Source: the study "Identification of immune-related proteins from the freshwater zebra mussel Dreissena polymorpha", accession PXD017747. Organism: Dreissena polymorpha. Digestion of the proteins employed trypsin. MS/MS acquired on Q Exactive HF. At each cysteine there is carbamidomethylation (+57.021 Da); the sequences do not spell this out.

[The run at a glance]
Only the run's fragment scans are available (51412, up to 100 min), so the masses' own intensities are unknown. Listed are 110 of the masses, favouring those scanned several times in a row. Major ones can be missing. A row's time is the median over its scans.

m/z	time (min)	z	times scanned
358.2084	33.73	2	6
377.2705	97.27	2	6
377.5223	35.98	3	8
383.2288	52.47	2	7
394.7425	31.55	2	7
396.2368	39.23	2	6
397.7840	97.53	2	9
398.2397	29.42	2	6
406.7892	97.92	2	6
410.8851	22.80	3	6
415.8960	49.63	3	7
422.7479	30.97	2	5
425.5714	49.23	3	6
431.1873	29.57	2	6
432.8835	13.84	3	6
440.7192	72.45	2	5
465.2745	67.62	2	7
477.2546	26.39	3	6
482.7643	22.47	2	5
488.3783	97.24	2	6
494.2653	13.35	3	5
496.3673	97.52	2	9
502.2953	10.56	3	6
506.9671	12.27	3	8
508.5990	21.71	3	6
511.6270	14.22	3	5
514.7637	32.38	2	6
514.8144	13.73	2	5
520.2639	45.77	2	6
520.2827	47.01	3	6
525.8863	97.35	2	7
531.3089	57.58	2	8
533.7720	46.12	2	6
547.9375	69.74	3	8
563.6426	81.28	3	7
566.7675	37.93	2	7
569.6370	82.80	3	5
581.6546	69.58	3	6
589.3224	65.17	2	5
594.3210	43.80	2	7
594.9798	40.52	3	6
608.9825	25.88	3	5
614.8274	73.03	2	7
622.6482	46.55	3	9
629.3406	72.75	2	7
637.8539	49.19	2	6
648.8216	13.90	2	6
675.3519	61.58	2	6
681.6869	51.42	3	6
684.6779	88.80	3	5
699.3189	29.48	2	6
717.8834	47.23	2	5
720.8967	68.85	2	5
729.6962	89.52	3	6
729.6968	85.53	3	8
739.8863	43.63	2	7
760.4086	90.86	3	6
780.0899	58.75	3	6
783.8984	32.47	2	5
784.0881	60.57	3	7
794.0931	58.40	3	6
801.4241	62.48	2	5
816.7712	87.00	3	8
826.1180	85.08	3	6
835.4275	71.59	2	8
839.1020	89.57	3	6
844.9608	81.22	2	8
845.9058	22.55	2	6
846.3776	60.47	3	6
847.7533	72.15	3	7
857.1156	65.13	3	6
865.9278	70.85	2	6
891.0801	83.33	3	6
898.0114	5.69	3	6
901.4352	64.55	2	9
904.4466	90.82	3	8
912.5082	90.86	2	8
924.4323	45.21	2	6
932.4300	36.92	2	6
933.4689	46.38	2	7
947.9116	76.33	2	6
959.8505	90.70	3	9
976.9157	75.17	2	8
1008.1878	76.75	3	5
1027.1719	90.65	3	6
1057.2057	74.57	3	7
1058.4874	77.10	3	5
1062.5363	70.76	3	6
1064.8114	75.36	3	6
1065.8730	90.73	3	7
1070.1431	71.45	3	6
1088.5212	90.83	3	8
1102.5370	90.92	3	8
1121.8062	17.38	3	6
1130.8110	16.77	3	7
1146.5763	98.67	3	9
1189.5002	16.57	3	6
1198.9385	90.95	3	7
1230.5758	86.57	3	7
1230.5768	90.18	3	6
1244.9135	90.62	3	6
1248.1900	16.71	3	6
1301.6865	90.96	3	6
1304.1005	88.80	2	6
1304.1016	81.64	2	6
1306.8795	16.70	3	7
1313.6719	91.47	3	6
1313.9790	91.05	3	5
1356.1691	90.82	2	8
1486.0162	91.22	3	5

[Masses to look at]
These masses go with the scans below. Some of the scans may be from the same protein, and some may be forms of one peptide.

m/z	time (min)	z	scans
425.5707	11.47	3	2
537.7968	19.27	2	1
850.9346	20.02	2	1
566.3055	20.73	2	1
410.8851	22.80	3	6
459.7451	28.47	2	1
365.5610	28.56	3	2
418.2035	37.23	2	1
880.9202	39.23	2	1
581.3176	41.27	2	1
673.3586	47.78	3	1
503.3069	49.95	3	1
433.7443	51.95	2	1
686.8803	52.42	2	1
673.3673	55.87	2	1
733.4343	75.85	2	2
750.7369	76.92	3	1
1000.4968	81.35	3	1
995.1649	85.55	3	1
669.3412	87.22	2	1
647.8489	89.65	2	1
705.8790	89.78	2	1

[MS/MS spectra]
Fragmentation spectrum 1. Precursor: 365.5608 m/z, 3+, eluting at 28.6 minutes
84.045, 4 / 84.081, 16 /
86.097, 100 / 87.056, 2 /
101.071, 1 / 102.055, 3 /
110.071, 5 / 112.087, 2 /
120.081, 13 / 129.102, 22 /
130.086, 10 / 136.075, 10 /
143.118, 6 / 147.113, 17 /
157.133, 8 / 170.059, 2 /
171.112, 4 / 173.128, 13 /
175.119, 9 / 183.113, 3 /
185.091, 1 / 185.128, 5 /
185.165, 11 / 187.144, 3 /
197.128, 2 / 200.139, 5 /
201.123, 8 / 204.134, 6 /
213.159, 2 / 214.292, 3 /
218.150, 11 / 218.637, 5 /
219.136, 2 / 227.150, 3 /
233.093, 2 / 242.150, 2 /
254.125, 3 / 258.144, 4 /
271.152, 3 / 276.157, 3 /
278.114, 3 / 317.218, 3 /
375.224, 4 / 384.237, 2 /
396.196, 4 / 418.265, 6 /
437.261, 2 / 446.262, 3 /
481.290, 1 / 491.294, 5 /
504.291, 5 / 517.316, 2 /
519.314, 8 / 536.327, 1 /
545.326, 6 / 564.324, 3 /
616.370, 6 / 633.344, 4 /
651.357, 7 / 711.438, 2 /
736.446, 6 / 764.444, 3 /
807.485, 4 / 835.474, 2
Top candidate: INRPPVSIAK [near certain]
Source protein: Large ribosomal subunit protein uL15/eL18 domain-containing protein (DPMN_035853, A0A9D4MBF6)
Peak labels:
84.081,immonium K-NH3
86.097,immonium L/I
87.056,immonium N
112.087,immonium R-NH3
129.102,y1-H2O
130.086,y1-NH3
147.113,y1
157.133,internal IA-CO
185.128,internal IA
197.128,internal PV
200.139,a2
201.123,y2-NH3
218.150,y2
271.152,internal NR
384.237,b3
418.265,y4
481.290,b4
491.294,y9^2
711.438,y7
736.446,a7
764.444,b7

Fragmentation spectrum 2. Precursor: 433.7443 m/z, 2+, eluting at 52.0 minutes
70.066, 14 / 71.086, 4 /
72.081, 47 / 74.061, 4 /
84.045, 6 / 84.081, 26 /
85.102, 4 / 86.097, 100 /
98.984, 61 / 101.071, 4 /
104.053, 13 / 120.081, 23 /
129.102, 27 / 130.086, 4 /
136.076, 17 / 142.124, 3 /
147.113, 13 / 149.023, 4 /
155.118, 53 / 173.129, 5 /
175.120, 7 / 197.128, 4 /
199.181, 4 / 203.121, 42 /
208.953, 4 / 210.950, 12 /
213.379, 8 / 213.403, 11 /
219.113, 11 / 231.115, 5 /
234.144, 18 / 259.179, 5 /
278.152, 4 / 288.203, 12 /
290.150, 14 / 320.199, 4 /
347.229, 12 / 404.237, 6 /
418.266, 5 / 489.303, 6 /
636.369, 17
Top candidate: VMFAALSK [near certain]
Source protein: NACHT domain-containing protein (DPMN_184236, A0A9D4I4D2)
Peak labels:
72.081,immonium V
84.081,immonium K-NH3
86.097,immonium L/I
104.053,immonium M
120.081,immonium F
129.102,y1-H2O
130.086,y1-NH3
147.113,y1
203.121,a2
219.113,internal FA
231.115,b2
234.144,y2
290.150,internal FAA
347.229,y3
418.266,y4
489.303,y5
636.369,y6

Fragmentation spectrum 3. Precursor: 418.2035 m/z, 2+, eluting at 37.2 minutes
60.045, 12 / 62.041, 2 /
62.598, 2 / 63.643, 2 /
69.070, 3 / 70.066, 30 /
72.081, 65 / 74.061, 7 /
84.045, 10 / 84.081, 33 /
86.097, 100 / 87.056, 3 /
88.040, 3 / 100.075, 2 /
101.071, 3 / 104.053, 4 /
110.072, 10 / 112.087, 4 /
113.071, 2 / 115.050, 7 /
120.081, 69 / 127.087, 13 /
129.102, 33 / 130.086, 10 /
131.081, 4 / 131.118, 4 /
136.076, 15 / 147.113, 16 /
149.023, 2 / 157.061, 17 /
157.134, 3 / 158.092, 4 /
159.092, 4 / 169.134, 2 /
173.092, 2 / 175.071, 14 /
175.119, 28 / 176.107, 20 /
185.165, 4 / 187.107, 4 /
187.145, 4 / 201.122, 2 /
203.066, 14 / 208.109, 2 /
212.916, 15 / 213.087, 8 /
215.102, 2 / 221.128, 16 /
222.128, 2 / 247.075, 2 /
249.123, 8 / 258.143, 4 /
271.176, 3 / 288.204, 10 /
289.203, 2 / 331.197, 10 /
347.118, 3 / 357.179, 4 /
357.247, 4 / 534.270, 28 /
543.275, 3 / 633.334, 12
Top candidate: SDVDMLR [toss-up]
Source protein: Mab-21-like HhH/H2TH-like domain-containing protein (DPMN_055341, A0A9D4HTZ5), if the peptide is right
Peak labels:
60.045,a1
72.081,immonium V
86.097,immonium L/I
88.040,immonium D
104.053,immonium M
112.087,immonium R-NH3
158.092,y1-NH3
175.071,a2
175.119,y1
187.107,internal DV-CO
203.066,b2
215.102,internal DV
247.075,internal DM
271.176,y2-NH3
288.204,y2
534.270,y4
633.334,y5

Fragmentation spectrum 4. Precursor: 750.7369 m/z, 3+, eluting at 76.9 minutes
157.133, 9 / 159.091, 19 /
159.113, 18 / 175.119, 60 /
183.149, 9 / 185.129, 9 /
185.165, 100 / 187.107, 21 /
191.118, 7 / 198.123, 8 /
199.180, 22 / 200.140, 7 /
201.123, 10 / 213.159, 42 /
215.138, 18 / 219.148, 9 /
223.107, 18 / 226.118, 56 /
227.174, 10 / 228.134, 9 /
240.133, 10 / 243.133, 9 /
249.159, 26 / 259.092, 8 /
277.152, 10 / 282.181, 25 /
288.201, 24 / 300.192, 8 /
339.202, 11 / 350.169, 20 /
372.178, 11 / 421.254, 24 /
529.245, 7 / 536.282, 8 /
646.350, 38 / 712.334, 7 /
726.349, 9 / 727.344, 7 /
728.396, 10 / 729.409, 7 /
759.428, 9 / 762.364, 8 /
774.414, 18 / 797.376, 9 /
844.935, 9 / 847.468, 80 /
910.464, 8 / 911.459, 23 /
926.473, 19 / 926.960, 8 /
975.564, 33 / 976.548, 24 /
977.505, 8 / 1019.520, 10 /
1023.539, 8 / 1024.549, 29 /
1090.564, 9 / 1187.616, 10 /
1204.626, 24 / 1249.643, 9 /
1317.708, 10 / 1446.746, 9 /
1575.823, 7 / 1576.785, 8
Top candidate: IVSVYLEELNDKPTIDVFR [near certain]
Source protein: NACHT domain-containing protein (DPMN_184236, A0A9D4I4D2)
Peak labels:
159.113,internal VS-CO
175.119,y1
185.165,a2
187.107,internal VS
200.140,internal LN-CO
213.159,b2
215.138,internal TI
228.134,internal LN
243.133,internal LE
249.159,internal YL-CO
259.092,internal EE
277.152,internal YL
282.181,b3-H2O
300.192,b3
350.169,internal SVY
372.178,internal LEE
421.254,y3
536.282,y4
844.935,y14^2
847.468,y7
926.473,y15^2
975.564,y8
1019.520,y17^2
1187.616,y10-NH3
1204.626,y10
1317.708,y11
1446.746,y12
1575.823,y13

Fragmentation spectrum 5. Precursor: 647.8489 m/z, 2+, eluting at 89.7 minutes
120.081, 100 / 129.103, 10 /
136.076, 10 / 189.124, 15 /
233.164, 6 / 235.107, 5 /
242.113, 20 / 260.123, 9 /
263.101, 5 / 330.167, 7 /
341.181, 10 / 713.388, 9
Top candidate: TGTVLSATLDFLG [toss-up]
Source protein: Heat shock 70 kDa protein 12A (DPMN_014597, A0A9D4N9N1), if the peptide is right
Peak labels:
120.081,immonium F
189.124,y2
235.107,internal DF-CO
242.113,b3-H2O
260.123,b3
263.101,internal DF
330.167,internal TLD
341.181,b4-H2O
713.388,b8-H2O

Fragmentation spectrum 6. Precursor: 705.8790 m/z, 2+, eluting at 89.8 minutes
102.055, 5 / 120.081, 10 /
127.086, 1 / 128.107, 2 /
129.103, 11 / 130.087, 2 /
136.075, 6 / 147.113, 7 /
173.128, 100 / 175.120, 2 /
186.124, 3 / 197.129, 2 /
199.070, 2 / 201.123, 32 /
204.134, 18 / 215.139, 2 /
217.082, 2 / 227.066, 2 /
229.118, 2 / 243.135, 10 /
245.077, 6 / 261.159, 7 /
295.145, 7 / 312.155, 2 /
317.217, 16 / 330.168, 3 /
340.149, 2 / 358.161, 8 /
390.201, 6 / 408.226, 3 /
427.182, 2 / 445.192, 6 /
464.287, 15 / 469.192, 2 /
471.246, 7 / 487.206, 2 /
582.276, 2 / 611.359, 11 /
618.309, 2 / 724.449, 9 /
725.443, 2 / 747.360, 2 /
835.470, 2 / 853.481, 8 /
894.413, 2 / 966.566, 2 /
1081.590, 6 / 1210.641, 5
Top candidate: SLEDIELFFLGK [near certain]
Source protein: Major facilitator superfamily (MFS) profile domain-containing protein (DPMN_067262, A0A9D3YXN9)
Peak labels:
102.055,immonium E
120.081,immonium F
129.103,y1-H2O
130.087,y1-NH3
147.113,y1
173.128,a2
186.124,y2-H2O
201.123,b2
204.134,y2
215.139,internal LE-CO
217.082,internal ED-CO
227.066,internal ED-H2O
229.118,internal DI
243.135,internal LE
245.077,internal ED
261.159,internal LF
295.145,internal FF
312.155,b3-H2O
317.217,y3
330.168,b3
340.149,internal LED-H2O
358.161,internal LED
390.201,internal ELF
408.226,internal LFF
427.182,b4-H2O
445.192,b4
464.287,y4
471.246,internal LEDI
487.206,internal EDIE
611.359,y5
835.470,y7-H2O
853.481,y7
966.566,y8
1081.590,y9
1210.641,y10

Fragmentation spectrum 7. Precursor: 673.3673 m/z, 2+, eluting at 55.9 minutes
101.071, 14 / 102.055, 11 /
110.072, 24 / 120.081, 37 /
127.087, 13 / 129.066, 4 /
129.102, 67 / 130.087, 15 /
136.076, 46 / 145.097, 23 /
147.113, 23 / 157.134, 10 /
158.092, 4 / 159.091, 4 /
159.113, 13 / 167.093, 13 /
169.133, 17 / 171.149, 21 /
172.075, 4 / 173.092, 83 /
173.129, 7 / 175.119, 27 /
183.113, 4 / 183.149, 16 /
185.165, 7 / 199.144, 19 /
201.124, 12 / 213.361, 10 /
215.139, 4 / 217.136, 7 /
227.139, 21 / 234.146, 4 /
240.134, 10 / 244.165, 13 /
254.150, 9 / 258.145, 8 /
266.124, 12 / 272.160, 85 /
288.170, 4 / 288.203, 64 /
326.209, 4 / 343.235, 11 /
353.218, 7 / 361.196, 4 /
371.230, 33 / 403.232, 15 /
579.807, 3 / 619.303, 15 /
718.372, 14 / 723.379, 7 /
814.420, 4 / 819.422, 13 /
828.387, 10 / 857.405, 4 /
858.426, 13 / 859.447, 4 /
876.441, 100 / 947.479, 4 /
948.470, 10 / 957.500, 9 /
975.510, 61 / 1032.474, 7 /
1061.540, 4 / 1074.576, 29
Top candidate: TAVVVGTVTDDLR [near certain]
Source protein: Large ribosomal subunit protein uL15/eL18 domain-containing protein (DPMN_035853, A0A9D4MBF6)
Peak labels:
145.097,a2
158.092,y1-NH3
171.149,internal VV-CO
173.092,b2
173.129,internal TV-CO
175.119,y1
183.113,internal TV-H2O
199.144,internal VV
201.124,internal TV
240.134,internal VGT-H2O
244.165,a3
254.150,b3-H2O
258.145,internal VGT
272.160,b3
288.203,y2
343.235,a4
353.218,b4-H2O
371.230,b4
403.232,y3
619.303,y5
718.372,y6
819.422,y7
858.426,y8-H2O
876.441,y8
957.500,y9-H2O
975.510,y9
1074.576,y10

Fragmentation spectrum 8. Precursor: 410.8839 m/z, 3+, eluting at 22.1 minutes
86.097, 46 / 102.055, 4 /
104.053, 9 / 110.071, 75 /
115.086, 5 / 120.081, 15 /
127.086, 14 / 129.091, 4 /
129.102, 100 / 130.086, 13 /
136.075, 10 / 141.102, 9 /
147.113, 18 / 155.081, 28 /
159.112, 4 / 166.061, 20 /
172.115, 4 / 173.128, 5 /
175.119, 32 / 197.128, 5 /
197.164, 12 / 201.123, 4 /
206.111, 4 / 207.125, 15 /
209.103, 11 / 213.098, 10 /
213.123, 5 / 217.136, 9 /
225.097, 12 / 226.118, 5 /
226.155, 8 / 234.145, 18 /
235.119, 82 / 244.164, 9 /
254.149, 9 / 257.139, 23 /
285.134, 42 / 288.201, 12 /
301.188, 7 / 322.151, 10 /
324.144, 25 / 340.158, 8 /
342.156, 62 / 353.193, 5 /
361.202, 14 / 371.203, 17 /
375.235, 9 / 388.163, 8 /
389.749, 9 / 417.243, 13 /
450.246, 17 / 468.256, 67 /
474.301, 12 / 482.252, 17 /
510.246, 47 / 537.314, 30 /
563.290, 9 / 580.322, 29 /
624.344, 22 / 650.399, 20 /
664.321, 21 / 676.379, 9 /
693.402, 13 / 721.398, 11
Top candidate: HFGPAPGVPHSK [near certain]
Source protein: Large ribosomal subunit protein uL15/eL18 domain-containing protein (DPMN_035853, A0A9D4MBF6)
Peak labels:
110.071,immonium H
120.081,immonium F
127.086,internal GP-CO
129.102,y1-H2O
130.086,y1-NH3
147.113,y1
155.081,internal GP
197.128,internal VP
207.125,internal PH-CO
225.097,internal HS
226.118,y4-NH3^2
234.145,y2
235.119,internal PH
254.149,internal PGV
257.139,a2
285.134,b2
322.151,internal PHS
324.144,b3-H2O
342.156,b3
353.193,y3-H2O
361.202,y7^2
371.203,y3
450.246,y4-H2O
468.256,y4
482.252,a5
510.246,b5
624.344,y6
664.321,b7
721.398,y7

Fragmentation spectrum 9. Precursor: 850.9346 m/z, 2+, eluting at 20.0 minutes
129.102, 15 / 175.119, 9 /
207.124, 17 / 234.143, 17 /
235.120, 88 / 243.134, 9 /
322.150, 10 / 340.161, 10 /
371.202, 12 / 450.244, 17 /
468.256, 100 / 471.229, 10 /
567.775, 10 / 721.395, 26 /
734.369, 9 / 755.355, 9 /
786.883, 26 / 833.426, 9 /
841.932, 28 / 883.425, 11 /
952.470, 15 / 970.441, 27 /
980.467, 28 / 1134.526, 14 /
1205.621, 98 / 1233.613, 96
Relative to scan 8, this peptide measures about 470.22 Da heavier. Recurring here: that scan's y2, y3, y4 and y7. Shifted by that mass: scan 8's b2 to 755.355 (b6 here), b5 to 980.467 (b9 here), b7 to 1134.526 (b11 here).
Top candidate: EANRHFGPAPGVPHSK [very likely]
Source protein: Large ribosomal subunit protein uL15/eL18 domain-containing protein (DPMN_035853, A0A9D4MBF6)
Peak labels:
129.102,y1-H2O
207.124,internal PH-CO
234.143,y2
235.120,internal PH
322.150,internal PHS
371.202,y3
450.244,y4-H2O
468.256,y4
471.229,b4
567.775,b11^2
721.395,y7
734.369,b14^2
755.355,b6
841.932,prec-H2O^2
952.470,a9
980.467,b9
1134.526,b11
1233.613,b12

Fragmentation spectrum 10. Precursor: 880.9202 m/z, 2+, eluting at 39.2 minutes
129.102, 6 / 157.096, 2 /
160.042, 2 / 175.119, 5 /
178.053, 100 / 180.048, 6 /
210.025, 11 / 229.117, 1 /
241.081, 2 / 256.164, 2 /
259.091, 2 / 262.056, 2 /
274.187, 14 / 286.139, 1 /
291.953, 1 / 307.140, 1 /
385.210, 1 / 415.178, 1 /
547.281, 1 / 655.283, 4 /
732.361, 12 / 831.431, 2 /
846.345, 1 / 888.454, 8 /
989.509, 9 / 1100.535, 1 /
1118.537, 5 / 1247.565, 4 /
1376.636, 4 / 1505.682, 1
Top candidate: VGVEEEETGVGQSADVR [near certain]
Source protein: Cation/H+ exchanger transmembrane domain-containing protein (DPMN_143779, A0A9D4JPM0)
Peak labels:
129.102,a2
157.096,b2
175.119,y1
256.164,b3
274.187,y2
286.139,internal GVE
385.210,b4
547.281,y5
732.361,y7
831.431,y8
888.454,y9
989.509,y10
1100.535,y11-H2O
1118.537,y11
1247.565,y12
1376.636,y13
1505.682,y14

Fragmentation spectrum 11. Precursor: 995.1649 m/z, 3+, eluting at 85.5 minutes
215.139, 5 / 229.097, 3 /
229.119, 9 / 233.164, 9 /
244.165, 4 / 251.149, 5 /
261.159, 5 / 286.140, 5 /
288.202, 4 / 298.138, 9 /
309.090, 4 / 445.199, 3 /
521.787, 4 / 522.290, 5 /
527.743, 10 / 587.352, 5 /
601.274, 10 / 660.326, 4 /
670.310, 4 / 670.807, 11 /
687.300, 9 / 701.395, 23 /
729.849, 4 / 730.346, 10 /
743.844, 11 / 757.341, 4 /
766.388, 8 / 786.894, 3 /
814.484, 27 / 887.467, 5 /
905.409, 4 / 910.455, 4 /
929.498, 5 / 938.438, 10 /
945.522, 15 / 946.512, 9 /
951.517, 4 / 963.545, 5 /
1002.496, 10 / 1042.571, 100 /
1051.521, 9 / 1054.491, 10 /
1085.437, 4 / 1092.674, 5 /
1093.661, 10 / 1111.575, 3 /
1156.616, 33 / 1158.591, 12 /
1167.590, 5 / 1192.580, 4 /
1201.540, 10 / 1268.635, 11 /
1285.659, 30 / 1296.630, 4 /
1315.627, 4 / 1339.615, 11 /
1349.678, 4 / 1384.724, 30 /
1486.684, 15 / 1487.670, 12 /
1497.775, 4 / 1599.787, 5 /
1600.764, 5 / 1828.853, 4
Top candidate: LGDPAEFAHLCQFIVENPMINGEIIR [near certain]
Source protein: 3-hydroxyacyl-CoA dehydrogenase type-2 (DPMN_000491, A0A9D4RRT7)
Peak labels:
229.119,internal VE
233.164,internal FI-CO
251.149,internal HL
261.159,internal FI
286.140,b3
288.202,y2
298.138,internal PAE
521.787,y9^2
522.290,y9^2 iso1
587.352,y5
670.310,b12^2
701.395,y6
730.346,b7
743.844,b13^2
814.484,y7
938.438,b9
945.522,y8
1042.571,y9
1051.521,b10
1156.616,y10
1268.635,y11-NH3
1285.659,y11
1339.615,b12
1349.678,y23^2
1384.724,y12
1486.684,b13

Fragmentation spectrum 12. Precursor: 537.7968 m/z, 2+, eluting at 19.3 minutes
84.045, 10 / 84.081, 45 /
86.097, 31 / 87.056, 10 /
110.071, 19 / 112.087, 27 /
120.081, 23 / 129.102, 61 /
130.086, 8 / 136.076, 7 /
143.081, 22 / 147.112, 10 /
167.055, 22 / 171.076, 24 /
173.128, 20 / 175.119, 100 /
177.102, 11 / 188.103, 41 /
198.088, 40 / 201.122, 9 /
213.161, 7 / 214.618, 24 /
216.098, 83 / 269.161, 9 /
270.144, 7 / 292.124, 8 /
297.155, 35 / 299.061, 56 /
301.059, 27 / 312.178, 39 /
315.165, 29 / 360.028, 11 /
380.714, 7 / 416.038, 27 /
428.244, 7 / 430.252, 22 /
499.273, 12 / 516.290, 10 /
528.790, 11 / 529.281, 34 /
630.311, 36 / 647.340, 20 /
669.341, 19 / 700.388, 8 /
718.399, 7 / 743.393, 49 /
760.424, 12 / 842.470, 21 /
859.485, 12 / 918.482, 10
Top candidate: NTVLMQGRR [likely]
Source protein: Large ribosomal subunit protein uL15/eL18 domain-containing protein (DPMN_035853, A0A9D4MBF6), if the peptide is right
Peak labels:
84.045,immonium Q-NH3
86.097,immonium L/I
87.056,a1
112.087,immonium R-NH3
173.128,internal TV-CO
175.119,y1
188.103,a2
198.088,b2-H2O
201.122,internal TV
213.161,internal VL
216.098,b2
297.155,b3-H2O
315.165,b3
380.714,y6^2
428.244,b4
430.252,y7^2
499.273,y4-NH3
528.790,prec-H2O^2
529.281,prec-NH3^2
630.311,y5-NH3
647.340,y5
669.341,b6-H2O
743.393,y6-NH3
760.424,y6
842.470,y7-NH3
859.485,y7

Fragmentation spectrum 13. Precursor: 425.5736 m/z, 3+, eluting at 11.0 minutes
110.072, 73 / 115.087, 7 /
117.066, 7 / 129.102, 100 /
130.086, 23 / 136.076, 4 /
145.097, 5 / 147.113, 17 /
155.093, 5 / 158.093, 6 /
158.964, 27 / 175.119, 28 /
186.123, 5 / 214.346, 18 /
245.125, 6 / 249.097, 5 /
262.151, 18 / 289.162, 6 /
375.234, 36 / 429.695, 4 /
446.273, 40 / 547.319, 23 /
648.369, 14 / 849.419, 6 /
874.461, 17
Top candidate: SGKKPETTALSR [near certain]
Source protein: HMG box domain-containing protein (DPMN_024192, A0A9D4LNF9)
Peak labels:
117.066,a2
158.093,y1-NH3
175.119,y1
245.125,y2-NH3
262.151,y2
375.234,y3
446.273,y4
547.319,y5
648.369,y6
874.461,y8

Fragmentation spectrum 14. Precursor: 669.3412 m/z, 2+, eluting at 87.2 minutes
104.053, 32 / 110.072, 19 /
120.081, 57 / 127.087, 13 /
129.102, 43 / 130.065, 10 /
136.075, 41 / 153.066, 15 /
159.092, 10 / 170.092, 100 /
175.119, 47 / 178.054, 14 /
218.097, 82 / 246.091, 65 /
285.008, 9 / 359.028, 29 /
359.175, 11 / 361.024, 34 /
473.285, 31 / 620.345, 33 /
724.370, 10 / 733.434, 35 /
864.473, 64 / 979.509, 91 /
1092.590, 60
Top candidate: NMIDMLFGQLR [near certain]
Source protein: NACHT domain-containing protein (DPMN_184236, A0A9D4I4D2)
Peak labels:
104.053,immonium M
120.081,immonium F
175.119,y1
218.097,a2
246.091,b2
359.175,b3
473.285,y4
620.345,y5
733.434,y6
864.473,y7
979.509,y8
1092.590,y9

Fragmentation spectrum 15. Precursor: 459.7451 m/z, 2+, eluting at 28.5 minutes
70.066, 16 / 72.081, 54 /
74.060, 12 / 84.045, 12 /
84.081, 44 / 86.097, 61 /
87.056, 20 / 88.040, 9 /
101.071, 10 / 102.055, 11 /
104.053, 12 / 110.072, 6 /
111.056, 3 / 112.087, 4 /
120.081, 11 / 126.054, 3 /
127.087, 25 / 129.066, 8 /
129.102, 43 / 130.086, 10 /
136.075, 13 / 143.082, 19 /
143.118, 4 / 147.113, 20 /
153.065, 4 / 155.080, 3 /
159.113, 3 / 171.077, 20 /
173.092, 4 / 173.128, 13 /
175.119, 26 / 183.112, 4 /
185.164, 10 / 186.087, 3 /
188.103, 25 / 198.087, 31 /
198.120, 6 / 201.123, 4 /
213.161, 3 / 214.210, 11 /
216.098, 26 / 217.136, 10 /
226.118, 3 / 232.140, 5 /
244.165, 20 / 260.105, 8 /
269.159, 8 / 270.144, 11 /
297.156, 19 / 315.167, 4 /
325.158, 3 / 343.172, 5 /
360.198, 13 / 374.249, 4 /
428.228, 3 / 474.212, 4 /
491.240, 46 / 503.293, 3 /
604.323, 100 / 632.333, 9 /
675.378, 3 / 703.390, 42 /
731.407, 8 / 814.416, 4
Top candidate: NTVLMQGR [near certain]
Source protein: Large ribosomal subunit protein uL15/eL18 domain-containing protein (DPMN_035853, A0A9D4MBF6)
Peak labels:
72.081,immonium V
74.060,immonium T
84.045,immonium Q-NH3
86.097,immonium L/I
87.056,a1
101.071,immonium Q
104.053,immonium M
112.087,immonium R-NH3
173.128,internal TV-CO
175.119,y1
183.112,internal TV-H2O
185.164,internal VL-CO
186.087,internal QG
188.103,a2
198.087,b2-H2O
201.123,internal TV
213.161,internal VL
216.098,b2
232.140,y2
260.105,internal MQ
297.156,b3-H2O
315.167,b3
343.172,y3-NH3
360.198,y3
474.212,y4-NH3
491.240,y4
604.323,y5
703.390,y6

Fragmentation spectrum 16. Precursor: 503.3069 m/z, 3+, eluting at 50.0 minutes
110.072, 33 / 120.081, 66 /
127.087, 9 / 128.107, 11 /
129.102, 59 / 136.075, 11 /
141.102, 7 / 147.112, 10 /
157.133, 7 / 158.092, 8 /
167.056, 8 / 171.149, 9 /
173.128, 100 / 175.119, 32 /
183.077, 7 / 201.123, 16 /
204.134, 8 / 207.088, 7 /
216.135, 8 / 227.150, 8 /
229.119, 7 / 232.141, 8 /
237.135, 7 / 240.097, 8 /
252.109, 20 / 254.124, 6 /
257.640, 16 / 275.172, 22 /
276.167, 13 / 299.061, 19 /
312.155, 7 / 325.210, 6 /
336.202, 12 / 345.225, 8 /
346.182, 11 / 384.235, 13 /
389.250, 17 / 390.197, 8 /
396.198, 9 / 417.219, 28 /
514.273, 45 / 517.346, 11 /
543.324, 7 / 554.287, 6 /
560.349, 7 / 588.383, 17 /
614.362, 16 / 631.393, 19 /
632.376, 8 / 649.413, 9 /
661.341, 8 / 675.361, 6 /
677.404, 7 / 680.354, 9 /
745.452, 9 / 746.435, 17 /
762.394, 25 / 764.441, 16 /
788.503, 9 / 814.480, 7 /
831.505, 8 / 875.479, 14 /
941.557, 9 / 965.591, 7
Against scan 1, this peptide measures about 413.24 Da heavier. Recurring here: scan 1's b3 and b7. Moved by the same mass: scan 1's y1 to 560.349 (y4 here), y2 to 631.393 (y5 here), y4 to 831.505 (y7 here).
Top candidate: INRPPVSIAK[Carbamyl]LTR [very likely]
Source protein: Large ribosomal subunit protein uL15/eL18 domain-containing protein (DPMN_035853, A0A9D4MBF6)
Peak labels:
158.092,y1-NH3
175.119,y1
232.141,b4-H2O^2
276.167,y2
384.235,b3
389.250,y3
543.324,y4-NH3
560.349,y4
614.362,y5-NH3
631.393,y5
632.376,y11-NH3^2
649.413,a6
677.404,b6
746.435,b7-H2O
764.441,b7
814.480,y7-NH3
831.505,y7

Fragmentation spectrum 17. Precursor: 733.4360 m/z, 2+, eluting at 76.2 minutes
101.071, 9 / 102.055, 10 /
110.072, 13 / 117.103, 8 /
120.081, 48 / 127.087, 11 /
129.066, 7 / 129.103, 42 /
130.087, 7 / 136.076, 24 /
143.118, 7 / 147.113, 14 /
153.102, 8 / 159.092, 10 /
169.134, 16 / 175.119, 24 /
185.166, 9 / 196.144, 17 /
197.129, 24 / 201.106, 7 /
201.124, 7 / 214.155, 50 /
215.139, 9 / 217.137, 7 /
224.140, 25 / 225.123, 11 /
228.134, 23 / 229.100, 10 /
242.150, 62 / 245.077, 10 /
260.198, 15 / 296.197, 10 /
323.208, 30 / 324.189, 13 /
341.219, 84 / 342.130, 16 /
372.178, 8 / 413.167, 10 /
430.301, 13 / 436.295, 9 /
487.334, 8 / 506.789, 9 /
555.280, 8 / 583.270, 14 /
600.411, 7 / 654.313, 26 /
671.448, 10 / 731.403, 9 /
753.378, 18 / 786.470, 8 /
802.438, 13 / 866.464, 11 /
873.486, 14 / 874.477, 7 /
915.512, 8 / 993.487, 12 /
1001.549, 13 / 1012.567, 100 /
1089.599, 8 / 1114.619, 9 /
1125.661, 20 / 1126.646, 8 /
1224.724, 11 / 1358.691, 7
Top candidate: QLVIPEDAGLAVLK [near certain]
Source protein: Heat shock 70 kDa protein 12A (DPMN_014597, A0A9D4N9N1)
Peak labels:
101.071,a1
102.055,immonium E
129.066,internal AG
129.103,y1-H2O
130.087,y1-NH3
147.113,y1
214.155,a2
224.140,b2-H2O
225.123,b2-NH3
242.150,b2
245.077,internal ED
260.198,y2
323.208,b3-H2O
324.189,b3-NH3
341.219,b3
342.130,internal PED
413.167,internal PEDA
430.301,y4
436.295,b4-H2O
506.789,y10^2
583.270,internal PEDAGL
600.411,y6
671.448,y7
786.470,y8
866.464,b8
915.512,y9
1012.567,y10
1089.599,b11-H2O
1125.661,y11
1224.724,y12
Further peaks fit a co-eluting peptide: VQIEELEDELQAAEDAKLR, 3+, precursor 733.71. Ions: y1 175.119, b2 228.134, y4 487.334, y6 731.403, y7 802.438, y8 873.486, y10 1114.619, y12 1358.691

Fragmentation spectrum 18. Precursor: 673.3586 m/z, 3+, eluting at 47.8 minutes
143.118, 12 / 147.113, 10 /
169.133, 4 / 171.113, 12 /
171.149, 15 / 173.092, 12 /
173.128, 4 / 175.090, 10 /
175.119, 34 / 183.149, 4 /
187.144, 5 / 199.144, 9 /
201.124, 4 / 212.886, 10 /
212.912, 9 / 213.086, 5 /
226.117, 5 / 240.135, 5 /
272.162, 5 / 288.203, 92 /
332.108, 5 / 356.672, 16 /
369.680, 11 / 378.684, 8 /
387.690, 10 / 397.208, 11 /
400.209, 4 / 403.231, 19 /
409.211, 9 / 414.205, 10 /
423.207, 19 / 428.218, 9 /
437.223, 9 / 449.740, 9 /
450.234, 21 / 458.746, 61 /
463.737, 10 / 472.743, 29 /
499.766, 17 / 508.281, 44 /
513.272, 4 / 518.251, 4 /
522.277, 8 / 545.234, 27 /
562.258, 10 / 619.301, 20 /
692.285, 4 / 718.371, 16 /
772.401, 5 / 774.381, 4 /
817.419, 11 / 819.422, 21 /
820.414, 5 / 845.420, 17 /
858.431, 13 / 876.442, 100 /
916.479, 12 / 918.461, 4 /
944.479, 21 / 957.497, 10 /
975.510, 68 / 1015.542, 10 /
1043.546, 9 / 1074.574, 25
Relative to scan 7, the neutral mass is about 672.33 Da heavier. The peaks in common include that scan's y2, y3, y5, y6, y7, y8, y9 and y10. Shifted by that mass: that scan's b2 to 845.420 (b8 here), b3 to 944.479 (b9 here), b4 to 1043.546 (b10 here).
Top candidate: SGREDKTAVVVGTVTDDLR [near certain]
Source protein: Large ribosomal subunit protein uL15/eL18 domain-containing protein (DPMN_035853, A0A9D4MBF6)
Peak labels:
143.118,internal AV-CO
171.113,internal AV
171.149,internal VV-CO
173.092,internal TA
173.128,internal TV-CO
175.119,y1
199.144,internal VV
201.124,internal TV
272.162,internal TAV
288.203,y2
332.108,internal TDD
378.684,b7-H2O^2
387.690,b7^2
403.231,y3
414.205,b8-H2O^2
423.207,b8^2
463.737,b9-H2O^2
472.743,b9^2
513.272,b10-H2O^2
518.251,y4
522.277,b10^2
545.234,b5
619.301,y5
718.371,y6
774.381,b7
817.419,a8
819.422,y7
845.420,b8
858.431,y8-H2O
876.442,y8
916.479,a9
944.479,b9
957.497,y9-H2O
975.510,y9
1043.546,b10
1074.574,y10

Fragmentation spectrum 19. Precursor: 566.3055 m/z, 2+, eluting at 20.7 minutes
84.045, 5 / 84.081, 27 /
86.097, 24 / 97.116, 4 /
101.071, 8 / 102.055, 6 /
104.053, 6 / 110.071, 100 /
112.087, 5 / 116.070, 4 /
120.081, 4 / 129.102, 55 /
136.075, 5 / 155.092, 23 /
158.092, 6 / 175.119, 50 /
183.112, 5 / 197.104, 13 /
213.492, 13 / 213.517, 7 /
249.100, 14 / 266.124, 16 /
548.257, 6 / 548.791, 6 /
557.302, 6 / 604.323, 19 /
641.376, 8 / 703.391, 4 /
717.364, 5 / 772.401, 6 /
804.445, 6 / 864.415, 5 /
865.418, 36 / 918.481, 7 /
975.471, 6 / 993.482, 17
Relative to scan 15, this peptide measures about 213.12 Da heavier. The peaks in common include scan 15's y1, y5 and y6.
Top candidate: GRNTVLMQGR [near certain]
Source protein: Large ribosomal subunit protein uL15/eL18 domain-containing protein (DPMN_035853, A0A9D4MBF6)
Peak labels:
84.045,immonium Q-NH3
86.097,immonium L/I
101.071,immonium Q
104.053,immonium M
112.087,immonium R-NH3
158.092,y1-NH3
175.119,y1
197.104,b2-NH3
557.302,prec-H2O^2
604.323,y5
641.376,b6
703.391,y6
804.445,y7
918.481,y8

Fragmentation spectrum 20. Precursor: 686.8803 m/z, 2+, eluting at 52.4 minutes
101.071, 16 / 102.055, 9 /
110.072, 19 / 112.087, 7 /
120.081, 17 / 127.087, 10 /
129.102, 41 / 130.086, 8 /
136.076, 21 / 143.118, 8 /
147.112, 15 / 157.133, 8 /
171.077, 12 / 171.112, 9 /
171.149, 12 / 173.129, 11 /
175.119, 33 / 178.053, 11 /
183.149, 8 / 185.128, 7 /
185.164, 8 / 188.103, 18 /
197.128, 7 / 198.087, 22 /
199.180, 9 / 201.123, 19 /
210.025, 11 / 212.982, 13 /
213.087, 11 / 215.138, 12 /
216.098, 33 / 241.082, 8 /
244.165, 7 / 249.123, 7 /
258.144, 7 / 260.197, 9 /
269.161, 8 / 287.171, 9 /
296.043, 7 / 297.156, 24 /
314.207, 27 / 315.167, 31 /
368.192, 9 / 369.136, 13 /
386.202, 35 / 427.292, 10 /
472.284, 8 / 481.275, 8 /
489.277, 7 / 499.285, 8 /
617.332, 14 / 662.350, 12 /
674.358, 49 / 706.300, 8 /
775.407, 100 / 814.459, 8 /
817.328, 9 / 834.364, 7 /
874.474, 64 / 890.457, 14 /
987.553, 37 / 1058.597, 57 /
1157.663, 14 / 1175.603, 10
Top candidate: NTVALVTGGASGLGR [near certain]
Source protein: 3-hydroxyacyl-CoA dehydrogenase type-2 (DPMN_000491, A0A9D4RRT7)
Peak labels:
112.087,immonium R-NH3
143.118,internal VA-CO
157.133,internal AL-CO
171.112,internal VA
173.129,internal TV-CO
175.119,y1
185.128,internal AL
188.103,a2
198.087,b2-H2O
201.123,internal TV
216.098,b2
258.144,internal VTG
287.171,a3
297.156,b3-H2O
314.207,internal LVT
315.167,b3
368.192,b4-H2O
386.202,b4
481.275,b5-H2O
489.277,y5
499.285,b5
617.332,y7
674.358,y8
775.407,y9
874.474,y10
987.553,y11
1058.597,y12
1157.663,y13

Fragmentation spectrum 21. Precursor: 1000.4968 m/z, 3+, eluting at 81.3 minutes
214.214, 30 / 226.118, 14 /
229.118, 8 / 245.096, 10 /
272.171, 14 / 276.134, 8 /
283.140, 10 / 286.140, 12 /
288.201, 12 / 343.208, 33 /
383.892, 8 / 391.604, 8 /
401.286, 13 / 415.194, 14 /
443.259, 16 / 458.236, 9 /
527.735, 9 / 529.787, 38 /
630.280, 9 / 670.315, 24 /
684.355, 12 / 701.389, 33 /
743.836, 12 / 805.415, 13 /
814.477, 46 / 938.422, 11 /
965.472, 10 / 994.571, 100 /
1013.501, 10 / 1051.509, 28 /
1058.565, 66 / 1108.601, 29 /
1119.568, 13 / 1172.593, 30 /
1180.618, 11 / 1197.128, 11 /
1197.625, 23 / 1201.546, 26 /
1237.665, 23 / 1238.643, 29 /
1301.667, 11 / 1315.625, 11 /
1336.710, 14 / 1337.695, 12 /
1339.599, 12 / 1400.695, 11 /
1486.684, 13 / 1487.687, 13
Against scan 11, the neutral mass is about 16.00 Da heavier. The peaks in common include that scan's b10, b12, b12^2, b13, b13^2, y2, y6 and y7. Moved by the same mass, divided by the ion's charge: that scan's y9 to 1058.565, y9^2 to 529.787, y10 to 1172.593, y11 to 1301.667, y12 to 1400.695.
Top candidate: LGDPAEFAHLCQFIVENPM[Oxidation]INGEIIR [near certain]
Source protein: 3-hydroxyacyl-CoA dehydrogenase type-2 (DPMN_000491, A0A9D4RRT7)
Peak labels:
229.118,internal VE
245.096,internal PM[Oxidation]
276.134,internal QF
286.140,b3
288.201,y2
401.286,y3
529.787,y9^2
670.315,b12^2
684.355,y6-NH3
701.389,y6
743.836,b13^2
814.477,y7
938.422,b9
1051.509,b10
1058.565,y9
1108.601,y10-CH4SO
1172.593,y10
1301.667,y11
1336.710,y12-CH4SO
1339.599,b12
1400.695,y12
1486.684,b13
1487.687,b13 iso1

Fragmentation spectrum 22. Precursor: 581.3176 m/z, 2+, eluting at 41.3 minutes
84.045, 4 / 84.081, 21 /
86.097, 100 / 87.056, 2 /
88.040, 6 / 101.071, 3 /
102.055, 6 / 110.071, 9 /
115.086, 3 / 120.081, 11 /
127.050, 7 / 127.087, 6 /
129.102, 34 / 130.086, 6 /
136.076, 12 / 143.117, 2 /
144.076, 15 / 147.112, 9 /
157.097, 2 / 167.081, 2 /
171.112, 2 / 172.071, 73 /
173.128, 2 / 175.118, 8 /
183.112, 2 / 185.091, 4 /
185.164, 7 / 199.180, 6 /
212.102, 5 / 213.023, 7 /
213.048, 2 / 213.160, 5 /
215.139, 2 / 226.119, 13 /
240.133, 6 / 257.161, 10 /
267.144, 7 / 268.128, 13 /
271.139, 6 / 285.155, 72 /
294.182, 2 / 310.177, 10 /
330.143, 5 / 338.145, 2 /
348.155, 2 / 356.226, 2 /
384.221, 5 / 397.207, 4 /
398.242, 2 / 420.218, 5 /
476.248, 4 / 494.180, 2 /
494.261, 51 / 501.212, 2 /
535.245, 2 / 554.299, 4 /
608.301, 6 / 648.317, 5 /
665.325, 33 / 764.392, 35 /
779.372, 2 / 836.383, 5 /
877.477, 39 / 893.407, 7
Top candidate: NGIIVGNPSYK [near certain]
Source protein: a variant or close relative of Sushi domain-containing protein (DPMN_152131, A0A9D4J3L5)
Peak labels:
84.081,immonium K-NH3
86.097,immonium L/I
87.056,a1
129.102,y1-H2O
130.086,y1-NH3
136.076,immonium Y
143.117,internal GI-CO
144.076,a2
147.112,y1
157.097,internal VG
167.081,internal PS-H2O
171.112,internal GI
172.071,b2
185.091,internal PS
185.164,internal IV-CO
212.102,internal NP
213.160,internal IV
257.161,a3
267.144,b3-H2O
268.128,b3-NH3
271.139,internal VGN
285.155,b3
310.177,y2
330.143,internal PSY-H2O
348.155,internal PSY
384.221,internal IVGN
397.207,y3
398.242,b4
476.248,y4-H2O
494.261,y4
608.301,y5
665.325,y6
764.392,y7
877.477,y8

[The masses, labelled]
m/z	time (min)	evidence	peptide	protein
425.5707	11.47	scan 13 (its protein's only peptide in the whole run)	SGKKPETTALSR	HMG box domain-containing protein (A0A9D4LNF9) (rests on one peptide)
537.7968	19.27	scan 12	NTVLMQGRR (uncertain)	Large ribosomal subunit protein uL15/eL18 domain-containing protein (A0A9D4MBF6), if the peptide is right
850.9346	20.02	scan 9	EANRHFGPAPGVPHSK	Large ribosomal subunit protein uL15/eL18 domain-containing protein (A0A9D4MBF6)
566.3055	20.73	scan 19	GRNTVLMQGR	Large ribosomal subunit protein uL15/eL18 domain-containing protein (A0A9D4MBF6)
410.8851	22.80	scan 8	HFGPAPGVPHSK	Large ribosomal subunit protein uL15/eL18 domain-containing protein (A0A9D4MBF6)
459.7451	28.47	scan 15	NTVLMQGR	Large ribosomal subunit protein uL15/eL18 domain-containing protein (A0A9D4MBF6)
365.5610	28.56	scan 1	INRPPVSIAK	Large ribosomal subunit protein uL15/eL18 domain-containing protein (A0A9D4MBF6)
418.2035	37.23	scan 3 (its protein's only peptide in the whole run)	SDVDMLR (uncertain)	Mab-21-like HhH/H2TH-like domain-containing protein (A0A9D4HTZ5), if the peptide is right (rests on one peptide)
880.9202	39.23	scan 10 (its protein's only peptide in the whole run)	VGVEEEETGVGQSADVR	Cation/H+ exchanger transmembrane domain-containing protein (A0A9D4JPM0) (rests on one peptide)
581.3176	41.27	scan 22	NGIIVGNPSYK	a variant or close relative of Sushi domain-containing protein (A0A9D4J3L5)
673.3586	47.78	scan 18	SGREDKTAVVVGTVTDDLR	Large ribosomal subunit protein uL15/eL18 domain-containing protein (A0A9D4MBF6)
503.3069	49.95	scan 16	INRPPVSIAK[Carbamyl]LTR	Large ribosomal subunit protein uL15/eL18 domain-containing protein (A0A9D4MBF6)
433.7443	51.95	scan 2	VMFAALSK	NACHT domain-containing protein (A0A9D4I4D2)
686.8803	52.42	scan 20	NTVALVTGGASGLGR	3-hydroxyacyl-CoA dehydrogenase type-2 (A0A9D4RRT7)
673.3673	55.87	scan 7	TAVVVGTVTDDLR	Large ribosomal subunit protein uL15/eL18 domain-containing protein (A0A9D4MBF6)
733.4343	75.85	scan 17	QLVIPEDAGLAVLK	Heat shock 70 kDa protein 12A (A0A9D4N9N1)
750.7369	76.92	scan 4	IVSVYLEELNDKPTIDVFR	NACHT domain-containing protein (A0A9D4I4D2)
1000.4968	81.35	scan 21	LGDPAEFAHLCQFIVENPM[Oxidation]INGEIIR	3-hydroxyacyl-CoA dehydrogenase type-2 (A0A9D4RRT7)
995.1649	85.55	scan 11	LGDPAEFAHLCQFIVENPMINGEIIR	3-hydroxyacyl-CoA dehydrogenase type-2 (A0A9D4RRT7)
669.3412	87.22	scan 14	NMIDMLFGQLR	NACHT domain-containing protein (A0A9D4I4D2)
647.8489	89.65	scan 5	TGTVLSATLDFLG (uncertain)	Heat shock 70 kDa protein 12A (A0A9D4N9N1), if the peptide is right
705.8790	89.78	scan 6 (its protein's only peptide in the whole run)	SLEDIELFFLGK	Major facilitator superfamily (MFS) profile domain-containing protein (A0A9D3YXN9) (rests on one peptide)

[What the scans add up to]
- Scans 1, 7, 8, 9, 15, 16, 18 and 19: 8 peptides of Large ribosomal subunit protein uL15/eL18 domain-containing protein (DPMN_035853, A0A9D4MBF6). These scans cover residues 56-68, 73-91, 133-142 and 147-162 of its 188 residues. Scan 12 may belong here too.
- Scans 2, 4 and 14: 3 peptides of NACHT domain-containing protein (DPMN_184236, A0A9D4I4D2). These scans cover residues 605-615, 846-864 and 930-937 of its 1102 residues.
- Scans 11, 20 and 21: 2 peptides of 3-hydroxyacyl-CoA dehydrogenase type-2 (DPMN_000491, A0A9D4RRT7). These scans cover residues 9-23 and 231-256 of its 265 residues.